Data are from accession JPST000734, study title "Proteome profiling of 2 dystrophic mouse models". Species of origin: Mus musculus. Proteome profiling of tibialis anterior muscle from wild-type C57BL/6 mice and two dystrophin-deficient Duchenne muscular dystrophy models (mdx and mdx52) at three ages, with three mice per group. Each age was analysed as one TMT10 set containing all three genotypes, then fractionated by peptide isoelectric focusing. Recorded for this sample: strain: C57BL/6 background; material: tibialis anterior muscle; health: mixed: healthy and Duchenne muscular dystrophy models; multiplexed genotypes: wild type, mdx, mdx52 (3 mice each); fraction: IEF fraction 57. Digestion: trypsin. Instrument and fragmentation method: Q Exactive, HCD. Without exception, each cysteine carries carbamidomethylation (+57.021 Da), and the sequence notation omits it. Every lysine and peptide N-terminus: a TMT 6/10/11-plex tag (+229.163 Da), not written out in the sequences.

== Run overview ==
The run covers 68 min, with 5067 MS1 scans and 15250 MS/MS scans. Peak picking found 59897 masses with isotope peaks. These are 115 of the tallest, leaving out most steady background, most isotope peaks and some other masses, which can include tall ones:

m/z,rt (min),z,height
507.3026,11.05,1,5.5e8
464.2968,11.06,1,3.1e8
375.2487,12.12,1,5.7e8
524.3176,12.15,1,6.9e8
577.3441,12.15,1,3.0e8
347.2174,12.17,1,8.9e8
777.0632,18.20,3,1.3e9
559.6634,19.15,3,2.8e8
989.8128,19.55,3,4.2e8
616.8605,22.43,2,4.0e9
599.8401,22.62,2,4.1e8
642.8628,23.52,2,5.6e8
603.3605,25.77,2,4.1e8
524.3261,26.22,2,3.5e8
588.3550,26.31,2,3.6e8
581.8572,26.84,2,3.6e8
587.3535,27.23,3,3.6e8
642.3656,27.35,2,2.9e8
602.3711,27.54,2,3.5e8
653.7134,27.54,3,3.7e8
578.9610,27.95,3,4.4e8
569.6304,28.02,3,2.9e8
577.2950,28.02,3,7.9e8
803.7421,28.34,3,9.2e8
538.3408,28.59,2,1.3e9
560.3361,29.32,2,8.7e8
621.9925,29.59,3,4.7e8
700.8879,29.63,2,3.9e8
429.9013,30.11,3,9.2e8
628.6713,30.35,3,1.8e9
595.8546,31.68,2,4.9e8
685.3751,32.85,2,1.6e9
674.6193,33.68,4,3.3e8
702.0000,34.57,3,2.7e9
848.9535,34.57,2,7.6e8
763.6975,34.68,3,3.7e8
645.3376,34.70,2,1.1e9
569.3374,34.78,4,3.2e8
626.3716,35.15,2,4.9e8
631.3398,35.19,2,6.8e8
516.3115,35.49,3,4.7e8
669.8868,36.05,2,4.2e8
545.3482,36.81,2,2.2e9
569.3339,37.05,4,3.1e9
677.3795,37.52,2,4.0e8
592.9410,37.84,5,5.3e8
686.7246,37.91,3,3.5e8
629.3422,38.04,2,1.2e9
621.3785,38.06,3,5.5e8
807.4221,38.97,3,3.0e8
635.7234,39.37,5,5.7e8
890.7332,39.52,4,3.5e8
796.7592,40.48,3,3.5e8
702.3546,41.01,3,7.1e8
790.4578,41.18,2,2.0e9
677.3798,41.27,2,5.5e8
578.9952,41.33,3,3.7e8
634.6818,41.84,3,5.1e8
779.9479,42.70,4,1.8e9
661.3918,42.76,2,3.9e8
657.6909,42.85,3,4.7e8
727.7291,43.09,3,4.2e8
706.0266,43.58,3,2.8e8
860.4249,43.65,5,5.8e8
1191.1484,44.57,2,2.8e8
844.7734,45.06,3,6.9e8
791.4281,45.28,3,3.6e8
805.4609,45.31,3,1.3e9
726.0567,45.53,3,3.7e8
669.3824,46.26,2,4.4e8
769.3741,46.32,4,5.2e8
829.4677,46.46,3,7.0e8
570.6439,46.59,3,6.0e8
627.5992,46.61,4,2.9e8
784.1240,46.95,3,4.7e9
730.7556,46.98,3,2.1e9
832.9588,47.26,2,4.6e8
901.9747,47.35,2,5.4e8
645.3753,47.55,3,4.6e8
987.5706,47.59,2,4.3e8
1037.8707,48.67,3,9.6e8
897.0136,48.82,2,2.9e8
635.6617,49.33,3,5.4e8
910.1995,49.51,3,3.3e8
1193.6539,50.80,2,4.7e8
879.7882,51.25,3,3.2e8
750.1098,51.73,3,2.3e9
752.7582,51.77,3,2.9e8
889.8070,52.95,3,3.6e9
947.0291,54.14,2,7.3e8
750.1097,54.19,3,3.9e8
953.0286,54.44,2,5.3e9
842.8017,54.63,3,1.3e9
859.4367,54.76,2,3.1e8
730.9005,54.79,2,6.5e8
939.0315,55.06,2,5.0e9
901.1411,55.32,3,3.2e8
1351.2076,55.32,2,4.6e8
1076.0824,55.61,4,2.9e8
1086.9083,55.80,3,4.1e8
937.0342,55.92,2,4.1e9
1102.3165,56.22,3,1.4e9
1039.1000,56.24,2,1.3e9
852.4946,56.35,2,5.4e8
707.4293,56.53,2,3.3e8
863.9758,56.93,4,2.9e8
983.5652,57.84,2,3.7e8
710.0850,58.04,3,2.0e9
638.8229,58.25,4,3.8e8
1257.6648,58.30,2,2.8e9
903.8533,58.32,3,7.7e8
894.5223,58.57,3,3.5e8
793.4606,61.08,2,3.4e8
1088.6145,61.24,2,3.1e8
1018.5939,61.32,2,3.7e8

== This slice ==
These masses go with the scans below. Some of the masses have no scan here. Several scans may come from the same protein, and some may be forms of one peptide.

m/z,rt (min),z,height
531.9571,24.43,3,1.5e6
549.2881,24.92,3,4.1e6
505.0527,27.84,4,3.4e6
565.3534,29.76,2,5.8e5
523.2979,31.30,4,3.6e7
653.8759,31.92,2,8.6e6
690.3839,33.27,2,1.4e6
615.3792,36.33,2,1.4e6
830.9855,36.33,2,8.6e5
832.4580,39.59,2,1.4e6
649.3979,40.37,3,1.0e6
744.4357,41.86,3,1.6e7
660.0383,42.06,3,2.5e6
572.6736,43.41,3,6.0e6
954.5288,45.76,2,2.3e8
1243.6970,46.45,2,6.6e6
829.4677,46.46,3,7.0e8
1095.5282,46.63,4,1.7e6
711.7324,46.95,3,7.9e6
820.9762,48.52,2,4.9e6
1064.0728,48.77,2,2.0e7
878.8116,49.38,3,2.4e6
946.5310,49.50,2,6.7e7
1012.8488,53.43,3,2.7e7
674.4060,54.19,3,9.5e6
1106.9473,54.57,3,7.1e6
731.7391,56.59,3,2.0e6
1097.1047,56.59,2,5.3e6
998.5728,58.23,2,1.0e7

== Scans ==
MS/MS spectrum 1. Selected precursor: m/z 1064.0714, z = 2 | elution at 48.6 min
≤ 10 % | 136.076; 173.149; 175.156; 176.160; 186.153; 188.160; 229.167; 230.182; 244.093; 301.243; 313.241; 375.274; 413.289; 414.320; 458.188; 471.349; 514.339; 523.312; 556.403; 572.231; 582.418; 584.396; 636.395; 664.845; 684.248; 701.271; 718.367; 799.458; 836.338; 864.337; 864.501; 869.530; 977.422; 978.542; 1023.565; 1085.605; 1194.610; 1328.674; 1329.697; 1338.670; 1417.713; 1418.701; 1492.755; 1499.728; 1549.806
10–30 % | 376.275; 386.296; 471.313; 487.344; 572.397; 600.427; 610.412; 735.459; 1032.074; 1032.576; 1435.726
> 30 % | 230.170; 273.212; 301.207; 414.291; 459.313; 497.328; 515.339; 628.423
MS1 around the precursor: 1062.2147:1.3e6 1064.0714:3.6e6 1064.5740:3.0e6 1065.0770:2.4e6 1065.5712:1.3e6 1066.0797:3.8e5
Call: ALTLPGSSENEYIM[Oxidation]K
How sure: confident, 99%
Alternative assignments: none
From: Exportin-2 (Cse1l, Q9ERK4)
Assigned peaks:
mz,ion
136.076,Imm-Y
230.170,intact tag
244.093,internal EN
273.212,a1
301.207,b1
376.275,y1
386.296,a2
414.291,b2
458.188,internal PGSSE
459.313,y2-CH4SO
487.344,a3
497.328,b3-H2O
515.339,b3
523.312,y2
572.231,internal PGSSEN
572.397,y3-CH4SO
600.427,a4
610.412,b4-H2O
628.423,b4
636.395,y3
735.459,y4-CH4SO
799.458,y4
864.501,y5-CH4SO
869.530,b7
978.542,y6-CH4SO
1032.074,parent-CH4SO²⁺
1032.576,parent-CH4SO²⁺ iso1
1085.605,b9
1338.670,y10-CH4SO
1435.726,y11-CH4SO
1499.728,y11

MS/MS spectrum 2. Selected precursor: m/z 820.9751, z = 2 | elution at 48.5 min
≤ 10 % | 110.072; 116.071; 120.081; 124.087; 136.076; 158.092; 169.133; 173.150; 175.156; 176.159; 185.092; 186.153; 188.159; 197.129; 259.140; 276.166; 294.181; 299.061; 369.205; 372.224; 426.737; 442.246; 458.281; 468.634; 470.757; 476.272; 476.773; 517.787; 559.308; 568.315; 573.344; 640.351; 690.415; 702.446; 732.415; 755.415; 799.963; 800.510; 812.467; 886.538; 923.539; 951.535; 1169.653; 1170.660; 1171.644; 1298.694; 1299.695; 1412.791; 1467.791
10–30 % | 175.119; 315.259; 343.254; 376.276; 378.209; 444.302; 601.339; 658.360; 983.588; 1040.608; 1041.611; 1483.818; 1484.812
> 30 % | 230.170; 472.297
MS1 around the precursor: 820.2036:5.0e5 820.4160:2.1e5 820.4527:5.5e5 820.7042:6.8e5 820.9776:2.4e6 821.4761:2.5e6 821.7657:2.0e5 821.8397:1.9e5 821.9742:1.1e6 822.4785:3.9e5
Call: LEEGPPVTTVLTR
How sure: confident, 99%
Alternative assignments: none
From: Pyruvate dehydrogenase E1 component subunit alpha, somatic form, mitochondrial (Pdha1, P35486)
Assigned peaks:
mz,ion
158.092,y1-NH3
169.133,internal PV-CO
175.119,y1
197.129,internal PV
230.170,intact tag
259.140,y2-NH3
276.166,y2
294.181,internal PPV
315.259,a1
343.254,b1
372.224,y3-NH3
444.302,a2
472.297,b2
573.344,a3
601.339,b3
640.351,b4-H2O
658.360,b4
690.415,y6
755.415,b5
812.467,parent-NH3²⁺
886.538,y8
923.539,a7
951.535,b7
983.588,y9
1040.608,y10
1041.611,y10 iso1
1169.653,y11
1170.660,y11 iso1
1298.694,y12
1299.695,y12 iso1

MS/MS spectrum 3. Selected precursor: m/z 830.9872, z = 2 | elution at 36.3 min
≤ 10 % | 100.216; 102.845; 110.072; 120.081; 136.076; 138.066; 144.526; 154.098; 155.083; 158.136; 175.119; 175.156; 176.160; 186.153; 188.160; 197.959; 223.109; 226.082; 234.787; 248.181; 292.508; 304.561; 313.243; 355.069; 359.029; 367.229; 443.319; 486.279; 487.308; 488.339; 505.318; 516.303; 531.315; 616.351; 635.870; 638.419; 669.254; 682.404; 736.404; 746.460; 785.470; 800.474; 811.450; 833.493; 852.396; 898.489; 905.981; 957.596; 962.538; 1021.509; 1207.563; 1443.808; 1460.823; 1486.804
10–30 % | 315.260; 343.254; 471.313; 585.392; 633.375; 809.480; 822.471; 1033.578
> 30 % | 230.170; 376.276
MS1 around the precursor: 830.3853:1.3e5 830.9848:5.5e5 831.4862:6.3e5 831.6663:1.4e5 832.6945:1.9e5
Call: LQ[Deamidated]RAESLQEK
How sure: probable, 85%
Alternative assignments: none
From: Synaptopodin 2-like protein (Synpo2l, Q8BWB1)
Assigned peaks:
mz,ion
230.170,intact tag
315.260,a1
343.254,b1
376.276,y1
487.308,y2-H2O
505.318,y2
616.351,y3-NH3
633.375,y3
682.404,b4-NH3
746.460,y4
811.450,b5-NH3
822.471,parent-NH3²⁺
833.493,y5
898.489,b6-NH3
962.538,y6
1033.578,y7

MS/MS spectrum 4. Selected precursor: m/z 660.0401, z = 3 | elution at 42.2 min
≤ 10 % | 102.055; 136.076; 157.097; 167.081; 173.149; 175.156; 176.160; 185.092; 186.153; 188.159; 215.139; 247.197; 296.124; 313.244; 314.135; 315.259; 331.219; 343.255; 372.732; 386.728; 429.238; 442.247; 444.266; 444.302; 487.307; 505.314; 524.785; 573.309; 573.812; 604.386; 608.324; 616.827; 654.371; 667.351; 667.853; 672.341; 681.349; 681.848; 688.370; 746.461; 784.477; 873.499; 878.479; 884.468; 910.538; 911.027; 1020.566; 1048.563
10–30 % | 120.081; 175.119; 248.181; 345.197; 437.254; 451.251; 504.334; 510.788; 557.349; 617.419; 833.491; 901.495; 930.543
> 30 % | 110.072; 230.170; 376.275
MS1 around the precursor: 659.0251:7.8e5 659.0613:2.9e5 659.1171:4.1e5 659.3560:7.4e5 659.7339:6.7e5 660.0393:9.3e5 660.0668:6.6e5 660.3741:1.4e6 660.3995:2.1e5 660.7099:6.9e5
Call: DRGLTEFPSELQK
How sure: confident, 99%
Alternative assignments: none
From: Leucine-rich repeat-containing protein 57 (Lrrc57, Q9D1G5)
Assigned peaks:
mz,ion
102.055,Imm-E
120.081,Imm-F
157.097,internal PS-CO
167.081,internal PS-H2O
185.092,internal PS
215.139,internal LT
230.170,intact tag
296.124,internal PSE-H2O
314.135,internal PSE
345.197,b1
376.275,y1
386.728,b5²⁺
442.247,b6-H2O²⁺
451.251,b6²⁺
487.307,y2-NH3
504.334,y2
524.785,b7²⁺
573.309,b8²⁺
573.812,b8²⁺ iso1
616.827,b9²⁺
617.419,y3
672.341,b10-H2O²⁺
681.349,b10²⁺
681.848,b10²⁺ iso1
746.461,y4
833.491,y5
873.499,a6
884.468,b6-NH3
901.495,b6
930.543,y6
1020.566,a7
1048.563,b7

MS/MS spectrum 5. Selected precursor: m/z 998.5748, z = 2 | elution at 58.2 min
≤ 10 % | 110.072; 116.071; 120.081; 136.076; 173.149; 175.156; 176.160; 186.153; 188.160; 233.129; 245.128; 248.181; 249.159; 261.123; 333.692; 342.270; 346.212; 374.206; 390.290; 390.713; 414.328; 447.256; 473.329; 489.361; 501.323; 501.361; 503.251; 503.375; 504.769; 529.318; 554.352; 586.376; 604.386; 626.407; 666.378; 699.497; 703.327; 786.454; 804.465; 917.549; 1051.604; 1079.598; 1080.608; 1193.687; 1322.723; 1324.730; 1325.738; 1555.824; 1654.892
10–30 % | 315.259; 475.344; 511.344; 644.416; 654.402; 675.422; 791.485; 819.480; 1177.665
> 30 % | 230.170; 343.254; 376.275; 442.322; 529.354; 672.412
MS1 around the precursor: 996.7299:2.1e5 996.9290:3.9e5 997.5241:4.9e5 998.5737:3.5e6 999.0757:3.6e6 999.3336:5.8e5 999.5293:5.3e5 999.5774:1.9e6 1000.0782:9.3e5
Call: LVSE[Methyl]FPYIEAEVK
How sure: probable, 90%
Alternative assignments: none
From: Glycerol-3-phosphate dehydrogenase, mitochondrial (Gpd2, Q64521)
Assigned peaks:
mz,ion
120.081,Imm-F
136.076,Imm-Y
230.170,intact tag
233.129,internal PY-CO
245.128,internal FP
261.123,internal PY
315.259,a1
343.254,b1
374.206,internal PYI
376.275,y1
414.328,a2
442.322,b2
475.344,y2
501.361,a3
503.251,internal PYIE
511.344,b3-H2O
529.354,b3
586.376,y3-H2O
604.386,y3
644.416,a4
654.402,b4-H2O
672.412,b4
675.422,y4
703.327,internal PYIEAE
786.454,y5-H2O
791.485,a5
804.465,y5
819.480,b5
917.549,y6
1051.604,a7
1079.598,b7
1080.608,y7
1177.665,y8
1324.730,y9
1325.738,y9 iso1

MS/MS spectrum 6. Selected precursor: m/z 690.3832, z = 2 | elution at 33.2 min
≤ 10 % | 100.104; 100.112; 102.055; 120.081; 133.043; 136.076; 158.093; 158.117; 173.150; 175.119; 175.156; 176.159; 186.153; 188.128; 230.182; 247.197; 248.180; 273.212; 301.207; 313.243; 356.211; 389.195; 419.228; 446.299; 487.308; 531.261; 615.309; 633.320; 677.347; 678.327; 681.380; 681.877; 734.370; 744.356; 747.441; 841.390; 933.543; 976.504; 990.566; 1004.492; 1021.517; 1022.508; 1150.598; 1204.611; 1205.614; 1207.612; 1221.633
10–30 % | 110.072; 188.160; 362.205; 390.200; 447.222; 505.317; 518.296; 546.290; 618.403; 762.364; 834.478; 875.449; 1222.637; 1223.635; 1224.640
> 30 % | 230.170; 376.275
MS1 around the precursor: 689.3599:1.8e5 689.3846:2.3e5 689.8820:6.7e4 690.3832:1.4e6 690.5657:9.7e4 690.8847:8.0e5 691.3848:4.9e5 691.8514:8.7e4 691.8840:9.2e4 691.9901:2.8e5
Call: CGVSELEK
How sure: confident, 99%
Alternative assignments: none
From: Phosphatidylinositol 4-kinase alpha (Pi4ka, E9Q3L2)
Assigned peaks:
mz,ion
102.055,Imm-E
133.043,Imm-C(cam)
230.170,intact tag
362.205,a1
376.275,y1
390.200,b1
419.228,a2
447.222,b2
487.308,y2-H2O
505.317,y2
518.296,a3
546.290,b3
615.309,b4-H2O
618.403,y3
633.320,b4
681.380,parent-H2O²⁺
734.370,a5
744.356,b5-H2O
747.441,y4
762.364,b5
834.478,y5
875.449,b6
933.543,y6
990.566,y7
1004.492,b7

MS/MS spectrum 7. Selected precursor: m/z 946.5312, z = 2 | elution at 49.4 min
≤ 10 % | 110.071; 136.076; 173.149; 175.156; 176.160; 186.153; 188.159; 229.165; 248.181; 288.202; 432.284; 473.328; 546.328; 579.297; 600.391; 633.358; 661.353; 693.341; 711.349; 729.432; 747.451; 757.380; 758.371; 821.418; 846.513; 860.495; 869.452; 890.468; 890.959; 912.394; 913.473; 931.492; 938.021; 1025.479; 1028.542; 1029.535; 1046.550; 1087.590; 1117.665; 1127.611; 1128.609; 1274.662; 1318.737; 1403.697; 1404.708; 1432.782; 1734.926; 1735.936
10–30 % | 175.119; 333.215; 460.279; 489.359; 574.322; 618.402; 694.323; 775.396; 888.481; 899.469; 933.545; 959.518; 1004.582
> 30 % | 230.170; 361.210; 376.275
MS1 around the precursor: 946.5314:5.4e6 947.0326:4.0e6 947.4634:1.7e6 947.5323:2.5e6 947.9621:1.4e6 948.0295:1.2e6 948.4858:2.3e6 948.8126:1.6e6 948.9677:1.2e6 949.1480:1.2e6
Call: MVNSNLASVEELK
How sure: confident, 99%
Alternative assignments: none
From: Pyruvate dehydrogenase E1 component subunit alpha, somatic form, mitochondrial (Pdha1, P35486)
Assigned peaks:
mz,ion
230.170,intact tag
333.215,a1
361.210,b1
376.275,y1
432.284,a2
460.279,b2
489.359,y2
546.328,a3
574.322,b3
600.391,y3-H2O
618.402,y3
633.358,a4
661.353,b4
729.432,y4-H2O
747.451,y4
757.380,b5-H2O
758.371,b5-NH3
775.396,b5
846.513,y5
888.481,b6
933.545,y6
938.021,parent-NH3²⁺
959.518,b7
1004.582,y7
1028.542,b8-H2O
1046.550,b8
1117.665,y8
1127.611,b9-H2O
1128.609,b9-H2O iso1
1274.662,b10
1318.737,y10
1403.697,b11
1404.708,b11 iso1
1432.782,y11

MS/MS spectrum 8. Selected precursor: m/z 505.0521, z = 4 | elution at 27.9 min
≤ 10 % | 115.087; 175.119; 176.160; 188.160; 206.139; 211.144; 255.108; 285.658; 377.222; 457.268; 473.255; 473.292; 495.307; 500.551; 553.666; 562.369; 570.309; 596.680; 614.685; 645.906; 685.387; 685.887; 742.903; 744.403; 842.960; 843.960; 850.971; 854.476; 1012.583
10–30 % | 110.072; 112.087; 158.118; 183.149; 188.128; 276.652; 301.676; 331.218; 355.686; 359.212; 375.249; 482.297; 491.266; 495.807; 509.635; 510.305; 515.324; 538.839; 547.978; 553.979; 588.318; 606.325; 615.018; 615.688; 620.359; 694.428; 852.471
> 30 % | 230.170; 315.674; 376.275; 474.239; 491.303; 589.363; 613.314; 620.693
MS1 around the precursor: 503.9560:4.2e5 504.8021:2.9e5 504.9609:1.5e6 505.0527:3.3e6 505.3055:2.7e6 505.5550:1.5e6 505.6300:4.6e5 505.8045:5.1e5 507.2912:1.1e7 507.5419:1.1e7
Call: EDRPITIKDDK
How sure: confident, 99%
Alternative assignments: none
From: Vacuolar protein sorting-associated protein 28 homolog (Vps28, Q9D1C8)
Assigned peaks:
mz,ion
112.087,Imm-R-NH3
183.149,internal PI-CO
211.144,internal PI
230.170,intact tag
315.674,b3²⁺
331.218,a1
355.686,b4-NH3²⁺
359.212,b1
376.275,y1
473.292,y2-H2O
474.239,b2
482.297,y4²⁺
491.303,y2
500.551,parent-H2O⁴⁺
509.635,b9³⁺
515.324,y9³⁺
538.839,y5²⁺
547.978,b10³⁺
553.666,y10³⁺
588.318,y3-H2O
589.363,y6²⁺
606.325,y3
613.314,b3-NH3
645.906,y7²⁺
694.428,y8²⁺

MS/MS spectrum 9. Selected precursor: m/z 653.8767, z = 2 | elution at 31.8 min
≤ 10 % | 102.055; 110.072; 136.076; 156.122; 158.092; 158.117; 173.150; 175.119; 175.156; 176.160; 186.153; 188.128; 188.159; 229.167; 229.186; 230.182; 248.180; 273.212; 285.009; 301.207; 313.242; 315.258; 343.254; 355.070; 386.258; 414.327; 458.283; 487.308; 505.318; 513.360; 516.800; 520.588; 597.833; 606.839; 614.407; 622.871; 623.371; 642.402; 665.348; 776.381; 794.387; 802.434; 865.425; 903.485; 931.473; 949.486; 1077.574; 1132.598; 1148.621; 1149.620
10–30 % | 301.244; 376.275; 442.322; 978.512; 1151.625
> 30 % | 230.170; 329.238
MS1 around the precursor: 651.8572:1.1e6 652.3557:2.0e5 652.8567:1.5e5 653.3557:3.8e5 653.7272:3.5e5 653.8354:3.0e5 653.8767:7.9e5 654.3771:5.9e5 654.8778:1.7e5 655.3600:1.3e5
Call: VLAECEK
How sure: confident, 99%
Alternative assignments: none
From: Dystonin (Dst, Q91ZU6)
Assigned peaks:
mz,ion
102.055,Imm-E
230.170,intact tag
301.244,a1
329.238,b1
376.275,y1
414.327,a2
442.322,b2
487.308,y2-H2O
505.318,y2
513.360,b3
614.407,a4
642.402,b4
665.348,y3
776.381,y4-H2O
794.387,y4
802.434,b5
865.425,y5
903.485,a6
931.473,b6
978.512,y6

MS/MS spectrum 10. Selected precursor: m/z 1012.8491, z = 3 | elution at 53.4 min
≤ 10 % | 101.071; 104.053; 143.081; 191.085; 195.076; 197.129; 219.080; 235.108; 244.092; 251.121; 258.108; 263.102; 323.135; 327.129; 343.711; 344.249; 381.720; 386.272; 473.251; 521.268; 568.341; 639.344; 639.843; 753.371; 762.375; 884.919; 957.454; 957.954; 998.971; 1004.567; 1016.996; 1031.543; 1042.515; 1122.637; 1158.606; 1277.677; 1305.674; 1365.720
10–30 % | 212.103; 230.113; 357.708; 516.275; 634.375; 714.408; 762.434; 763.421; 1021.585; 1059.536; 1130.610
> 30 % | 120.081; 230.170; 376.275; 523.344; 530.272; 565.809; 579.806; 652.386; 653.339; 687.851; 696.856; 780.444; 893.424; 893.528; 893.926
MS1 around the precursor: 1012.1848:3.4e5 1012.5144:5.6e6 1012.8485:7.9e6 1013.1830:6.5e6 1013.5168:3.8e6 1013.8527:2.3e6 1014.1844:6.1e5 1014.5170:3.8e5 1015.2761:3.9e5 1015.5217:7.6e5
Call: RAGAEGSSNVFSMFDQTQIQEFK as its M+1 isotope
How sure: probable, 90%
Alternative assignments: none
From: Myosin regulatory light chain 11 (Myl11, P97457)
Assigned peaks:
mz,ion
101.071,Imm-Q
104.053,Imm-M
120.081,Imm-F
191.085,internal SM-CO
212.103,internal QT-H2O
219.080,internal SM
230.113,internal QT
230.170,intact tag
235.108,internal FS
244.092,internal DQ
258.108,internal QE
263.102,internal FD
357.708,b5²⁺
376.275,y1
381.720,y4-H2O²⁺
386.272,b1
473.251,b8²⁺
521.268,b9-H2O²⁺
523.344,y2
530.272,b9²⁺
568.341,b4-NH3
579.806,b10²⁺
634.375,y3-H2O
652.386,y3
653.339,b11²⁺
687.851,b12-H2O²⁺
696.856,b12²⁺
714.408,b5
753.371,b13-H2O²⁺
762.375,b13²⁺
762.434,y4-H2O
763.421,y4-NH3
780.444,y4
893.424,b15²⁺
893.528,y5
893.926,b15²⁺ iso1
957.454,b16²⁺
957.954,b16²⁺ iso1
998.971,b17-H2O²⁺
1004.567,y6-NH3
1021.585,y6
1031.543,a9
1042.515,b9-NH3
1059.536,b9
1122.637,y7
1130.610,a10
1158.606,b10
1277.677,a11
1305.674,b11
1365.720,y9

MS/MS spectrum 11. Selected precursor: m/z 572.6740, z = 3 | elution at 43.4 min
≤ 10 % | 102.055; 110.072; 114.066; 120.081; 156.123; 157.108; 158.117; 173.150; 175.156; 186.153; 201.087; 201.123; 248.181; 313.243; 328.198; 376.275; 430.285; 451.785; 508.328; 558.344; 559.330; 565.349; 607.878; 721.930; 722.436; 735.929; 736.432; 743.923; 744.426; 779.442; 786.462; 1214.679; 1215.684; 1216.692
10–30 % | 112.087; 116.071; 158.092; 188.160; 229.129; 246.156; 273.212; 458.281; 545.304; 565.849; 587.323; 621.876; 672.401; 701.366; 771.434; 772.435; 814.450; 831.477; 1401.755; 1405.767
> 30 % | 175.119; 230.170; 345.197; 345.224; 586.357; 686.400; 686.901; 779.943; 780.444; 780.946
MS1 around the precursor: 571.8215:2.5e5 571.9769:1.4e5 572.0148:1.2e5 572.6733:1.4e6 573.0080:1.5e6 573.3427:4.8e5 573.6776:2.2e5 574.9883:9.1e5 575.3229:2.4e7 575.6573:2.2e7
Call: DLENLKAEVAR
How sure: confident, 99%
Alternative assignments: none
From: Clustered mitochondria protein homolog (Cluh, Q5SW19)
Assigned peaks:
mz,ion
102.055,Imm-E
112.087,Imm-R-NH3
157.108,y1-H2O
158.092,y1-NH3
175.119,y1
201.087,internal AE
229.129,y2-NH3
230.170,intact tag
246.156,y2
328.198,y3-NH3
345.197,b1
345.224,y3
430.285,a2
451.785,y6²⁺
458.281,b2
508.328,y7²⁺
545.304,y5
558.344,internal KAE
559.330,a3
565.349,y8²⁺
565.849,y8²⁺ iso1
586.357,b6²⁺
587.323,b3
621.876,b7²⁺
686.400,b8²⁺
686.901,b8²⁺ iso1
701.366,b4
735.929,b9²⁺
736.432,b9²⁺ iso1
814.450,b5

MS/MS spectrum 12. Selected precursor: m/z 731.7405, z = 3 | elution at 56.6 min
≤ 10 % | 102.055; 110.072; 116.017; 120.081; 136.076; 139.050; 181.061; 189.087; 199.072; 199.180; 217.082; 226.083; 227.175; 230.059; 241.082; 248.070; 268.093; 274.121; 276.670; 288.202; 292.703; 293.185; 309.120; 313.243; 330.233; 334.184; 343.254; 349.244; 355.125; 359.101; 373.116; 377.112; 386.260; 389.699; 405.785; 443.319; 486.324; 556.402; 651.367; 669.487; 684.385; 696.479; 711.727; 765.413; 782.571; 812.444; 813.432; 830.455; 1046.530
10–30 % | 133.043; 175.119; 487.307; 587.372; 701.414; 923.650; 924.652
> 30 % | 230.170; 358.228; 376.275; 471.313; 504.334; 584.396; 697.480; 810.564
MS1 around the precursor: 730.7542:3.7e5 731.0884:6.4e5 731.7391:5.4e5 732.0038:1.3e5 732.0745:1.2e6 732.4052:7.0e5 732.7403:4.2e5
Call: QLLLLLCSEENM[Oxidation]QK
How sure: confident, 99%
Alternative assignments: none
From: Leucine-rich PPR motif-containing protein, mitochondrial (Lrpprc, Q6PB66)
Assigned peaks:
mz,ion
102.055,Imm-E
133.043,Imm-C(cam)
189.087,internal SE-CO
199.072,internal SE-H2O
199.180,internal LL-CO
217.082,internal SE
227.175,internal LL
230.059,internal CS-H2O
230.170,intact tag
248.070,internal CS
274.121,internal LC
330.233,a1
358.228,b1
359.101,internal CSE-H2O
376.275,y1
377.112,internal CSE
443.319,a2
471.313,b2
486.324,y2-H2O
487.307,y2-NH3
504.334,y2
556.402,a3
584.396,b3
587.372,y3-CH4SO
651.367,y3
669.487,a4
697.480,b4
701.414,y4-CH4SO
765.413,y4
782.571,a5
810.564,b5
830.455,y5-CH4SO
923.650,b6
924.652,b6 iso1
1046.530,y7-CH4SO

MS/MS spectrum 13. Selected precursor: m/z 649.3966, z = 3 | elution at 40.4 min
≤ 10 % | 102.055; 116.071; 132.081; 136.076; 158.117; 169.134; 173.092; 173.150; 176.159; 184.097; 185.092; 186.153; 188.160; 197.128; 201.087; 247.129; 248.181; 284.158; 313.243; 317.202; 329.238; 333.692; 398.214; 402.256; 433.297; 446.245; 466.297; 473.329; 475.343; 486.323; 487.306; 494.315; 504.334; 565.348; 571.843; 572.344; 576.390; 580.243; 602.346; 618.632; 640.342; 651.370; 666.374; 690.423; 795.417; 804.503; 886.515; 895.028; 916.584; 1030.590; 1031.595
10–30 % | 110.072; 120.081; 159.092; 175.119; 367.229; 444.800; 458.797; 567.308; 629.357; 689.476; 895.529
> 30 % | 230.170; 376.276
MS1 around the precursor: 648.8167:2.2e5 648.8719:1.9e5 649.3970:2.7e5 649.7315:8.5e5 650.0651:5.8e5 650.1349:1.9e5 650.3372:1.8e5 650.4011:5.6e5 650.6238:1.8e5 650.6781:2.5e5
Call: SEKLPEDLTVK
How sure: confident, 99%
Alternative assignments: none
From: Zinc finger E-box-binding homeobox 1 (Zeb1, Q64318)
Assigned peaks:
mz,ion
102.055,Imm-E
230.170,intact tag
317.202,b1
376.276,y1
402.256,b3²⁺
446.245,b2
458.797,b4²⁺
475.343,y2
571.843,b6²⁺
572.344,y8²⁺
576.390,y3
629.357,b7²⁺
689.476,y4
804.503,y5
916.584,b4
1030.590,y7
1031.595,y7 iso1

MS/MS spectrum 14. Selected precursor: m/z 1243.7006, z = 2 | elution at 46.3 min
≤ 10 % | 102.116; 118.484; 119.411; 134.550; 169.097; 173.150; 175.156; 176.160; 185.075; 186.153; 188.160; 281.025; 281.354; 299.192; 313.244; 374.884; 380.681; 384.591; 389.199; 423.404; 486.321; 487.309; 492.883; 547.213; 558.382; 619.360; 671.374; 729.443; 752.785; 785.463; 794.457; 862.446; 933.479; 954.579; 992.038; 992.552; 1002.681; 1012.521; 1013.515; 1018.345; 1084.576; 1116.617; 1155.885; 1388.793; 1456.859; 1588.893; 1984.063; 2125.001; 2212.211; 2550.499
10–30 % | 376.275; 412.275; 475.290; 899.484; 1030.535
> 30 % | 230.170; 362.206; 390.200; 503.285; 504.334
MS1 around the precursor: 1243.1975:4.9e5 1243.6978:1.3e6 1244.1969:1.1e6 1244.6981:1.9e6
Call: CIPALDSLKPANEDQK
How sure: confident, 99%
Alternative assignments: none
From: 60 kDa heat shock protein, mitochondrial (Hspd1, P63038)
Assigned peaks:
mz,ion
169.097,internal PA
230.170,intact tag
362.206,a1
376.275,y1
390.200,b1
475.290,a2
486.321,y2-H2O
487.309,y2-NH3
503.285,b2
504.334,y2
558.382,internal SLK
619.360,y3
671.374,b4
794.457,y10²⁺
862.446,y5
899.484,b6
933.479,y6
992.038,b14²⁺
992.552,y14²⁺
1012.521,y7-H2O
1013.515,y7-NH3
1030.535,y7
1456.859,b9

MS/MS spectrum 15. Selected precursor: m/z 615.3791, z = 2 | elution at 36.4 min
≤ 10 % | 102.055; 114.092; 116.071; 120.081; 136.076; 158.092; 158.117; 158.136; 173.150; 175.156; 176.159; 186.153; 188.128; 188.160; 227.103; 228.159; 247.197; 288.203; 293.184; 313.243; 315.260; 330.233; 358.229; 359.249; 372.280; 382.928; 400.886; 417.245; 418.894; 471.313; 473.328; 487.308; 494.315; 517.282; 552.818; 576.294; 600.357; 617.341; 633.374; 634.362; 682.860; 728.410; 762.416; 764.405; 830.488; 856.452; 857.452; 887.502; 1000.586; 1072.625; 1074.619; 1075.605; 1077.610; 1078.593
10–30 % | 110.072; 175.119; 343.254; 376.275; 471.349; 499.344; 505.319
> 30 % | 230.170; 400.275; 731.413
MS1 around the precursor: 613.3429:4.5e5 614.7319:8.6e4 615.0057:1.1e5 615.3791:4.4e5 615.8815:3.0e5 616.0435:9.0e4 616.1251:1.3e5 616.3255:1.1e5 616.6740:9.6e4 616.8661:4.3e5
Call: LGVPEEK
How sure: confident, 99%
Alternative assignments: none
From: Leucine-rich repeat and calponin homology domain-containing protein 1 (Lrch1, P62046)
Assigned peaks:
mz,ion
102.055,Imm-E
227.103,internal PE
230.170,intact tag
315.260,a1
343.254,b1
359.249,y1-NH3
372.280,a2
376.275,y1
400.275,b2
471.349,a3
487.308,y2-H2O
499.344,b3
505.319,y2
634.362,y3
731.413,y4
830.488,y5
887.502,y6

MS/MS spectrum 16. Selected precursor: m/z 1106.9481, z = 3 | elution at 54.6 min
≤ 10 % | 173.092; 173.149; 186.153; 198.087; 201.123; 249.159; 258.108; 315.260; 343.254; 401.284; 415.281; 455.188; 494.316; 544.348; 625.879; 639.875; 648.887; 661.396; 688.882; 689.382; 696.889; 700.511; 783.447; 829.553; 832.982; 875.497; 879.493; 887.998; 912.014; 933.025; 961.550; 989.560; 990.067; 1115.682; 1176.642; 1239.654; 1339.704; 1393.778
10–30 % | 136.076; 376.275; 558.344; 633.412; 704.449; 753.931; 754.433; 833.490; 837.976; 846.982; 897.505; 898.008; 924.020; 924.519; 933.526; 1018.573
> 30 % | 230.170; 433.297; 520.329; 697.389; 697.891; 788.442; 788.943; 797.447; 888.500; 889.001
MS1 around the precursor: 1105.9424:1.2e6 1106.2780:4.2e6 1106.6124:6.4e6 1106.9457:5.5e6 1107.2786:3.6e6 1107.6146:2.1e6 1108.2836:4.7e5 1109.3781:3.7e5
Call: LKEGTQYDLSVTALYASGAGEALSGK as its M+2 isotope
How sure: confident, 99%
Alternative assignments: none
From: Collagen alpha-1(XII) chain (Col12a1, Q60847)
Assigned peaks:
mz,ion
136.076,Imm-Y
173.092,internal TA
201.123,internal LS
230.170,intact tag
258.108,internal AGE
315.260,a1
343.254,b1
376.275,y1
415.281,b3²⁺
433.297,y2
494.316,b5²⁺
520.329,y3
558.344,b6²⁺
633.412,y4
639.875,b7²⁺
688.882,b8-NH3²⁺
689.382,b8-NH3²⁺ iso1
697.389,b8²⁺
697.891,b8²⁺ iso1
700.511,b2
704.449,y5
753.931,b9²⁺
754.433,b9²⁺ iso1
788.442,b10-H2O²⁺
788.943,b10-H2O²⁺ iso1
797.447,b10²⁺
829.553,b3
833.490,y6
837.976,b11-H2O²⁺
846.982,b11²⁺
888.500,b12-H2O²⁺
889.001,b12-H2O²⁺ iso1
897.505,b12²⁺
898.008,b12²⁺ iso1
924.020,b13-H2O²⁺
924.519,b13-NH3²⁺
933.025,b13²⁺
933.526,b13²⁺ iso1
961.550,y8
989.560,b14²⁺
990.067,b14²⁺ iso1
1018.573,y9
1115.682,b6
1176.642,y11
1339.704,y12
1393.778,b8

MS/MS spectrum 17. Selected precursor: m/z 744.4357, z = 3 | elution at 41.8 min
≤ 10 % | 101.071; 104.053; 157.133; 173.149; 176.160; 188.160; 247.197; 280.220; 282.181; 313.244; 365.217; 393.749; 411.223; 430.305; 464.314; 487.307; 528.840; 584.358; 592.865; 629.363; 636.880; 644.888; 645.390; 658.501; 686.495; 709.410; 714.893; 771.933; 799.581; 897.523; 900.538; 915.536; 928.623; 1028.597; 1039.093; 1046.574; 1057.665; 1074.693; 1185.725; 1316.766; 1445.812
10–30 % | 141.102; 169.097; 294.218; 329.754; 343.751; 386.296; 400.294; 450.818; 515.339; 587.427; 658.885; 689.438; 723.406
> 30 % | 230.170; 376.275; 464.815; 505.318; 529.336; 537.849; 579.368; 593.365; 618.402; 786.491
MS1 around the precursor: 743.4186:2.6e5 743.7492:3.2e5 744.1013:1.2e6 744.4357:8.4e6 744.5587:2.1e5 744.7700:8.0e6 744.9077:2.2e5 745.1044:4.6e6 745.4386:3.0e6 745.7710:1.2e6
Call: KVIEEQMEPALEK
How sure: confident, 99%
Alternative assignments: none
From: Leucine-rich PPR motif-containing protein, mitochondrial (Lrpprc, Q6PB66)
Assigned peaks:
mz,ion
101.071,Imm-Q
104.053,Imm-M
141.102,internal PA-CO
169.097,internal PA
230.170,intact tag
282.181,internal PAL
294.218,b1²⁺
343.751,b2²⁺
376.275,y1
393.749,y5²⁺
400.294,b3²⁺
411.223,internal EPAL
464.815,b4²⁺
487.307,y2-H2O
505.318,y2
529.336,b5²⁺
584.358,b6-H2O²⁺
587.427,b1
593.365,b6²⁺
618.402,y3
658.501,a2
658.885,b7²⁺
686.495,b2
689.438,y4
714.893,b8-NH3²⁺
723.406,b8²⁺
771.933,b9²⁺
786.491,y5
799.581,b3
897.523,y6-H2O
915.536,y6
928.623,b4
1046.574,y7
1057.665,b5
1185.725,b6
1316.766,b7
1445.812,b8

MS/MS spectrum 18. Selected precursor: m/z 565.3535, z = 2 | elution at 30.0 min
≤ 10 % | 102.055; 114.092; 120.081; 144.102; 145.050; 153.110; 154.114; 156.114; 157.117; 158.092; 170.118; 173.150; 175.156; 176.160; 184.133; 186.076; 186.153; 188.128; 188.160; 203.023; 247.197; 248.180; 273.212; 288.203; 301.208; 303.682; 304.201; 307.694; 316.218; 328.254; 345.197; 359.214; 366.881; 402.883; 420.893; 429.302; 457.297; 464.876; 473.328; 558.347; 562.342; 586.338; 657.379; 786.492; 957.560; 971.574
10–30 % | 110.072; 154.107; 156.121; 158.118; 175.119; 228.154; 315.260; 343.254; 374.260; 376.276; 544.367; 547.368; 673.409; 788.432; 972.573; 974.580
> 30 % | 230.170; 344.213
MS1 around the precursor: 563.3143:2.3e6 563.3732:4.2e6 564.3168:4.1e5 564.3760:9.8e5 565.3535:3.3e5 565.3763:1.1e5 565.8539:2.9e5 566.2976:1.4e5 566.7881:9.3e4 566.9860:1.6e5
Call: NITRGAIR
How sure: possible, 45%
Alternative assignments: none
From: Insulin-like growth factor 1 receptor (Igf1r, Q60751), if the peptide is right
Assigned peaks:
mz,ion
158.092,y1-NH3
175.119,y1
230.170,intact tag
288.203,y2
316.218,a1
344.213,b1
429.302,a2
457.297,b2
558.347,b3
673.409,y6
786.492,y7

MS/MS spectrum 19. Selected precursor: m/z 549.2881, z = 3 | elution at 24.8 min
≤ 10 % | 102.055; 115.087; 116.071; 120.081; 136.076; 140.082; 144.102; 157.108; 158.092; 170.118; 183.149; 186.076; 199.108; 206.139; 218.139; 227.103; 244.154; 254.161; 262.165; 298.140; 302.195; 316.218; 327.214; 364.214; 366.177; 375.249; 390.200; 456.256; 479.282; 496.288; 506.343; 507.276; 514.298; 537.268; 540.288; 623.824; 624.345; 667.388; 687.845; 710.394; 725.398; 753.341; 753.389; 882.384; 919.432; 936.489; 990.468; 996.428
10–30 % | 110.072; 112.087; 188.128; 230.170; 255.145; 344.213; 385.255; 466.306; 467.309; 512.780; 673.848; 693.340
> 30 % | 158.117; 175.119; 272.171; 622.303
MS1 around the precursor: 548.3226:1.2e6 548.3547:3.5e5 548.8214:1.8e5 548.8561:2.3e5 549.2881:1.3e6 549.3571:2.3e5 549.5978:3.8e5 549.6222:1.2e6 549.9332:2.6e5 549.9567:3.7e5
Call: NYDAPEAVREPR
How sure: confident, 99%
Alternative assignments: none
From: 85/88 kDa calcium-independent phospholipase A2 (Pla2g6, P97819)
Assigned peaks:
mz,ion
102.055,Imm-E
112.087,Imm-R-NH3
136.076,Imm-Y
157.108,y1-H2O
158.092,y1-NH3
175.119,y1
199.108,internal PE-CO
227.103,internal PE
230.170,intact tag
254.161,y2-H2O
255.145,y2-NH3
272.171,y2
298.140,internal APE
316.218,a1
327.214,internal AVR
344.213,b1
364.214,y6²⁺
456.256,internal EAVR
479.282,a2
507.276,b2
512.780,y9²⁺
540.288,y4-NH3
622.303,b3
687.845,b10²⁺
693.340,b4
710.394,y6-NH3
919.432,b6
936.489,y8-NH3
990.468,b7

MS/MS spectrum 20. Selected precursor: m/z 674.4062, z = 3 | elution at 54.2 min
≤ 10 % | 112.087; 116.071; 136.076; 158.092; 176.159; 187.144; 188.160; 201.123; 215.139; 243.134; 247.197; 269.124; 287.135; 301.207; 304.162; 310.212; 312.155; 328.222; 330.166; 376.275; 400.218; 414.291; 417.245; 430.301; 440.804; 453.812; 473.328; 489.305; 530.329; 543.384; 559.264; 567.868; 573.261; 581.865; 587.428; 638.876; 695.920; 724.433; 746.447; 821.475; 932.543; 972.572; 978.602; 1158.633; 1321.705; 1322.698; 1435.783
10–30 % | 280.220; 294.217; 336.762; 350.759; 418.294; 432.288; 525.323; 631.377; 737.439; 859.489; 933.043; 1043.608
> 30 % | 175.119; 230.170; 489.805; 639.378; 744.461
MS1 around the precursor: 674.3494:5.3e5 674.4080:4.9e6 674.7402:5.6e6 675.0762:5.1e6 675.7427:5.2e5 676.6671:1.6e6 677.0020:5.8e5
Call: KIYDALDITLIER
How sure: confident, 99%
Alternative assignments: none
From: Arginine--tRNA ligase, cytoplasmic (Rars1, Q9D0I9)
Assigned peaks:
mz,ion
112.087,Imm-R-NH3
136.076,Imm-Y
158.092,y1-NH3
175.119,y1
187.144,internal IT-CO
215.139,internal IT
230.170,intact tag
243.134,internal IE
287.135,y2-NH3
294.217,b1²⁺
304.162,y2
310.212,internal ITL-H2O
312.155,internal DIT-H2O
328.222,internal ITL
330.166,internal DIT
350.759,b2²⁺
400.218,y3-NH3
417.245,y3
432.288,b3²⁺
489.805,b4²⁺
525.323,b5²⁺
530.329,y4
581.865,b6²⁺
587.428,b1
631.377,y5
639.378,b7²⁺
695.920,b8²⁺
737.439,b9-H2O²⁺
744.461,y6
746.447,b9²⁺
859.489,y7
972.572,y8
978.602,b4
1043.608,y9
1158.633,y10
1321.705,y11
1322.698,y11 iso1

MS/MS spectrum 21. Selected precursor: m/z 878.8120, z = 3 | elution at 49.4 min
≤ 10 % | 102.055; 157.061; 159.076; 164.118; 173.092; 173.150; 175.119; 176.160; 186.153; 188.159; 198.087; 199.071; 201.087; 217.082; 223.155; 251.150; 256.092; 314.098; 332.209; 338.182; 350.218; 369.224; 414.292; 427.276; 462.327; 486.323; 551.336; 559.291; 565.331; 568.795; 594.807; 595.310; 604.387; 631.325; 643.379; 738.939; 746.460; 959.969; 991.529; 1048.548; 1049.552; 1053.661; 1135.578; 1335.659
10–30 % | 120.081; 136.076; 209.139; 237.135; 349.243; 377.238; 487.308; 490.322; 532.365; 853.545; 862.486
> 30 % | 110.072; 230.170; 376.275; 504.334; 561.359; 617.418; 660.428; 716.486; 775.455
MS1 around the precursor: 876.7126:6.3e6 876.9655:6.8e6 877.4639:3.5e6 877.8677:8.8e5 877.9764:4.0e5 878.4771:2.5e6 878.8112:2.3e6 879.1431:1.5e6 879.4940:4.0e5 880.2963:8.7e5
Call: FLAVN[Deamidated]SEGSAESSASLHVIQK as its M+1 isotope
How sure: probable, 90%
Alternative assignments: none
From: Isoform 3 of Titin (Ttn, A2ASS6-3)
Assigned peaks:
mz,ion
102.055,Imm-E
110.072,Imm-H
120.081,Imm-F
159.076,internal SA
173.092,internal AE-CO
199.071,internal SE-H2O
201.087,internal AE
209.139,internal HV-CO
217.082,internal SE
223.155,internal LH-CO
230.170,intact tag
237.135,internal HV
251.150,internal LH
338.182,internal SLH
349.243,a1
350.218,internal LHV
376.275,y1
377.238,b1
427.276,y5²⁺
462.327,a2
486.323,y2-H2O
487.308,y2-NH3
490.322,b2
504.334,y2
561.359,b3
617.418,y3
660.428,b4
716.486,y4
775.455,b5
853.545,y5
862.486,b6
991.529,b7
1048.548,b8
1049.552,b8 iso1
1053.661,y7
1135.578,b9
1335.659,b11

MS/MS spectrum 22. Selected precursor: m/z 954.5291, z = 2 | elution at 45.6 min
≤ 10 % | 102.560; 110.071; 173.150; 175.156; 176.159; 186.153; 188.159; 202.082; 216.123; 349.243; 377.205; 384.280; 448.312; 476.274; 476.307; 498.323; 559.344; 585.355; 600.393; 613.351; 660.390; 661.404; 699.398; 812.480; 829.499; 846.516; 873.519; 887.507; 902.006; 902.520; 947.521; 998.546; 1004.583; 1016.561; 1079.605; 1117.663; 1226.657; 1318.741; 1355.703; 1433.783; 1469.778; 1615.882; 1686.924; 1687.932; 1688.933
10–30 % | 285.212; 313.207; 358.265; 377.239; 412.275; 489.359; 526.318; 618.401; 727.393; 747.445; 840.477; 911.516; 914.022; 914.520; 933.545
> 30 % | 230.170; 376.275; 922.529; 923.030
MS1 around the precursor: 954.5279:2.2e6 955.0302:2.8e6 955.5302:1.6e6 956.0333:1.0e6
Compared with scan 7, this peptide measures about 16.00 Da heavier. The peaks in common include that scan's y2, y3, y4, y5, y6, y7, y8 and y10. Moved by the same mass: that scan's b1 to 377.205, b2 to 476.274.
Call: M[Oxidation]VNSNLASVEELK
How sure: confident, 99%
Alternative assignments: none
From: Pyruvate dehydrogenase E1 component subunit alpha, somatic form, mitochondrial (Pdha1, P35486)
Assigned peaks:
mz,ion
230.170,intact tag
358.265,y1-H2O
376.275,y1
377.205,b1
412.275,b2-CH4SO
476.274,b2
489.359,y2
526.318,b3-CH4SO
600.393,y3-H2O
613.351,b4-CH4SO
618.401,y3
727.393,b5-CH4SO
747.445,y4
840.477,b6-CH4SO
846.516,y5
911.516,b7-CH4SO
922.529,parent-CH4SO²⁺
923.030,parent-CH4SO²⁺ iso1
933.545,y6
998.546,b8-CH4SO
1004.583,y7
1117.663,y8
1226.657,b10-CH4SO
1318.741,y10
1355.703,b11-CH4SO

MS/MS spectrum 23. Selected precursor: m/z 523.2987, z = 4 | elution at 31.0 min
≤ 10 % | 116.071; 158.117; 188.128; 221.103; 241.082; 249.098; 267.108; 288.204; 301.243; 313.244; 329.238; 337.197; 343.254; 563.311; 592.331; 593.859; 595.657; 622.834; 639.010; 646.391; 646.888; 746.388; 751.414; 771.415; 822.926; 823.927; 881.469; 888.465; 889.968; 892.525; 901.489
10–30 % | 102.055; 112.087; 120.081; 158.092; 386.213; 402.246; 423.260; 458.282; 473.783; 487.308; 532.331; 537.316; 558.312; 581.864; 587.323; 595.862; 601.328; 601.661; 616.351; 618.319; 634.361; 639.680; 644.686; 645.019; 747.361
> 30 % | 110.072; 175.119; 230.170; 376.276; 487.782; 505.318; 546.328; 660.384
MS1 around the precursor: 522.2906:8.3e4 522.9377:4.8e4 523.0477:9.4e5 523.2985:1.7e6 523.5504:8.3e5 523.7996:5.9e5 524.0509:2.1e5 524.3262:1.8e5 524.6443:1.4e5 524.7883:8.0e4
Call: VEEFKVEHEEK
How sure: confident, 99%
Alternative assignments: none
From: Isoform 3 of Titin (Ttn, A2ASS6-3)
Assigned peaks:
mz,ion
102.055,Imm-E
110.072,Imm-H
120.081,Imm-F
230.170,intact tag
301.243,a1
329.238,b1
376.276,y1
386.213,y4²⁺
458.282,b2
487.308,y2-H2O
505.318,y2
546.328,b5²⁺
587.323,b3
595.862,b6²⁺
616.351,y3-H2O
634.361,y3
660.384,b7²⁺
771.415,y4
881.469,y10²⁺

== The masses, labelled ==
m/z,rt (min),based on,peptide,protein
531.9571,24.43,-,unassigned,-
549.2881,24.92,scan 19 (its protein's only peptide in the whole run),NYDAPEAVREPR,Pla2g6 (rests on one peptide)
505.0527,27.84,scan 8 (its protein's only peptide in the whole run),EDRPITIKDDK,Vps28 (rests on one peptide)
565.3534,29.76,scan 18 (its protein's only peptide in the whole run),NITRGAIR (only a guess),"Igf1r, if the peptide is right (rests on one peptide)"
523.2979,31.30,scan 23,VEEFKVEHEEK,Ttn
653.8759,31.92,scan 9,VLAECEK,Dst
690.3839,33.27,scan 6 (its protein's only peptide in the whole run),CGVSELEK,Pi4ka (rests on one peptide)
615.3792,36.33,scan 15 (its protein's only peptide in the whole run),LGVPEEK,Lrch1 (rests on one peptide)
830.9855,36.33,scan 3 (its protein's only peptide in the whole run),LQ[Deamidated]RAESLQEK,Synpo2l (rests on one peptide)
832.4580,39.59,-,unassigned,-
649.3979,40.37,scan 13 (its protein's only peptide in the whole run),SEKLPEDLTVK,Zeb1 (rests on one peptide)
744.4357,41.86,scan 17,KVIEEQMEPALEK,Lrpprc
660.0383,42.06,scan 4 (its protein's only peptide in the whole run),DRGLTEFPSELQK,Lrrc57 (rests on one peptide)
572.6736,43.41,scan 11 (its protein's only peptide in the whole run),DLENLKAEVAR,Cluh (rests on one peptide)
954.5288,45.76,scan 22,M[Oxidation]VNSNLASVEELK,Pdha1
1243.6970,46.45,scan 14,CIPALDSLKPANEDQK,Hspd1
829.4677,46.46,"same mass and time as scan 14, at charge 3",CIPALDSLKPANEDQK,Hspd1
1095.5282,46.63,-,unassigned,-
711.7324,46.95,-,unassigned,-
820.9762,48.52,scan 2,LEEGPPVTTVLTR,Pdha1
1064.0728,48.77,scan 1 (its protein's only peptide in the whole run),ALTLPGSSENEYIM[Oxidation]K,Cse1l (rests on one peptide)
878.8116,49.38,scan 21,FLAVN[Deamidated]SEGSAESSASLHVIQK as its M+1 isotope,Ttn
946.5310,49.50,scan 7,MVNSNLASVEELK,Pdha1
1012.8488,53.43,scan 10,RAGAEGSSNVFSMFDQTQIQEFK as its M+1 isotope,Myl11
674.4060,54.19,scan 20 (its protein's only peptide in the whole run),KIYDALDITLIER,Rars1 (rests on one peptide)
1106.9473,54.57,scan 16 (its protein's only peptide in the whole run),LKEGTQYDLSVTALYASGAGEALSGK as its M+2 isotope,Col12a1 (rests on one peptide)
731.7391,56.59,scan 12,QLLLLLCSEENM[Oxidation]QK,Lrpprc
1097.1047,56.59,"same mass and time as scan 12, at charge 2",QLLLLLCSEENM[Oxidation]QK,Lrpprc
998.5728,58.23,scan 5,LVSE[Methyl]FPYIEAEVK,Gpd2

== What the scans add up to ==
- Scans 2, 7 and 22: 2 peptides of Pyruvate dehydrogenase E1 component subunit alpha, somatic form, mitochondrial (Pdha1, P35486). These scans cover residues 46-58 and 324-336 of its 390 residues.
- Scans 12 and 17: 2 peptides of Leucine-rich PPR motif-containing protein, mitochondrial (Lrpprc, Q6PB66). These scans cover residues 683-696 and 1222-1234 of its 1392 residues.
- Scans 21 and 23: 2 peptides of Isoform 3 of Titin (Ttn, A2ASS6-3). These scans cover residues 3539-3559 and 3876-3886 of its 5508 residues.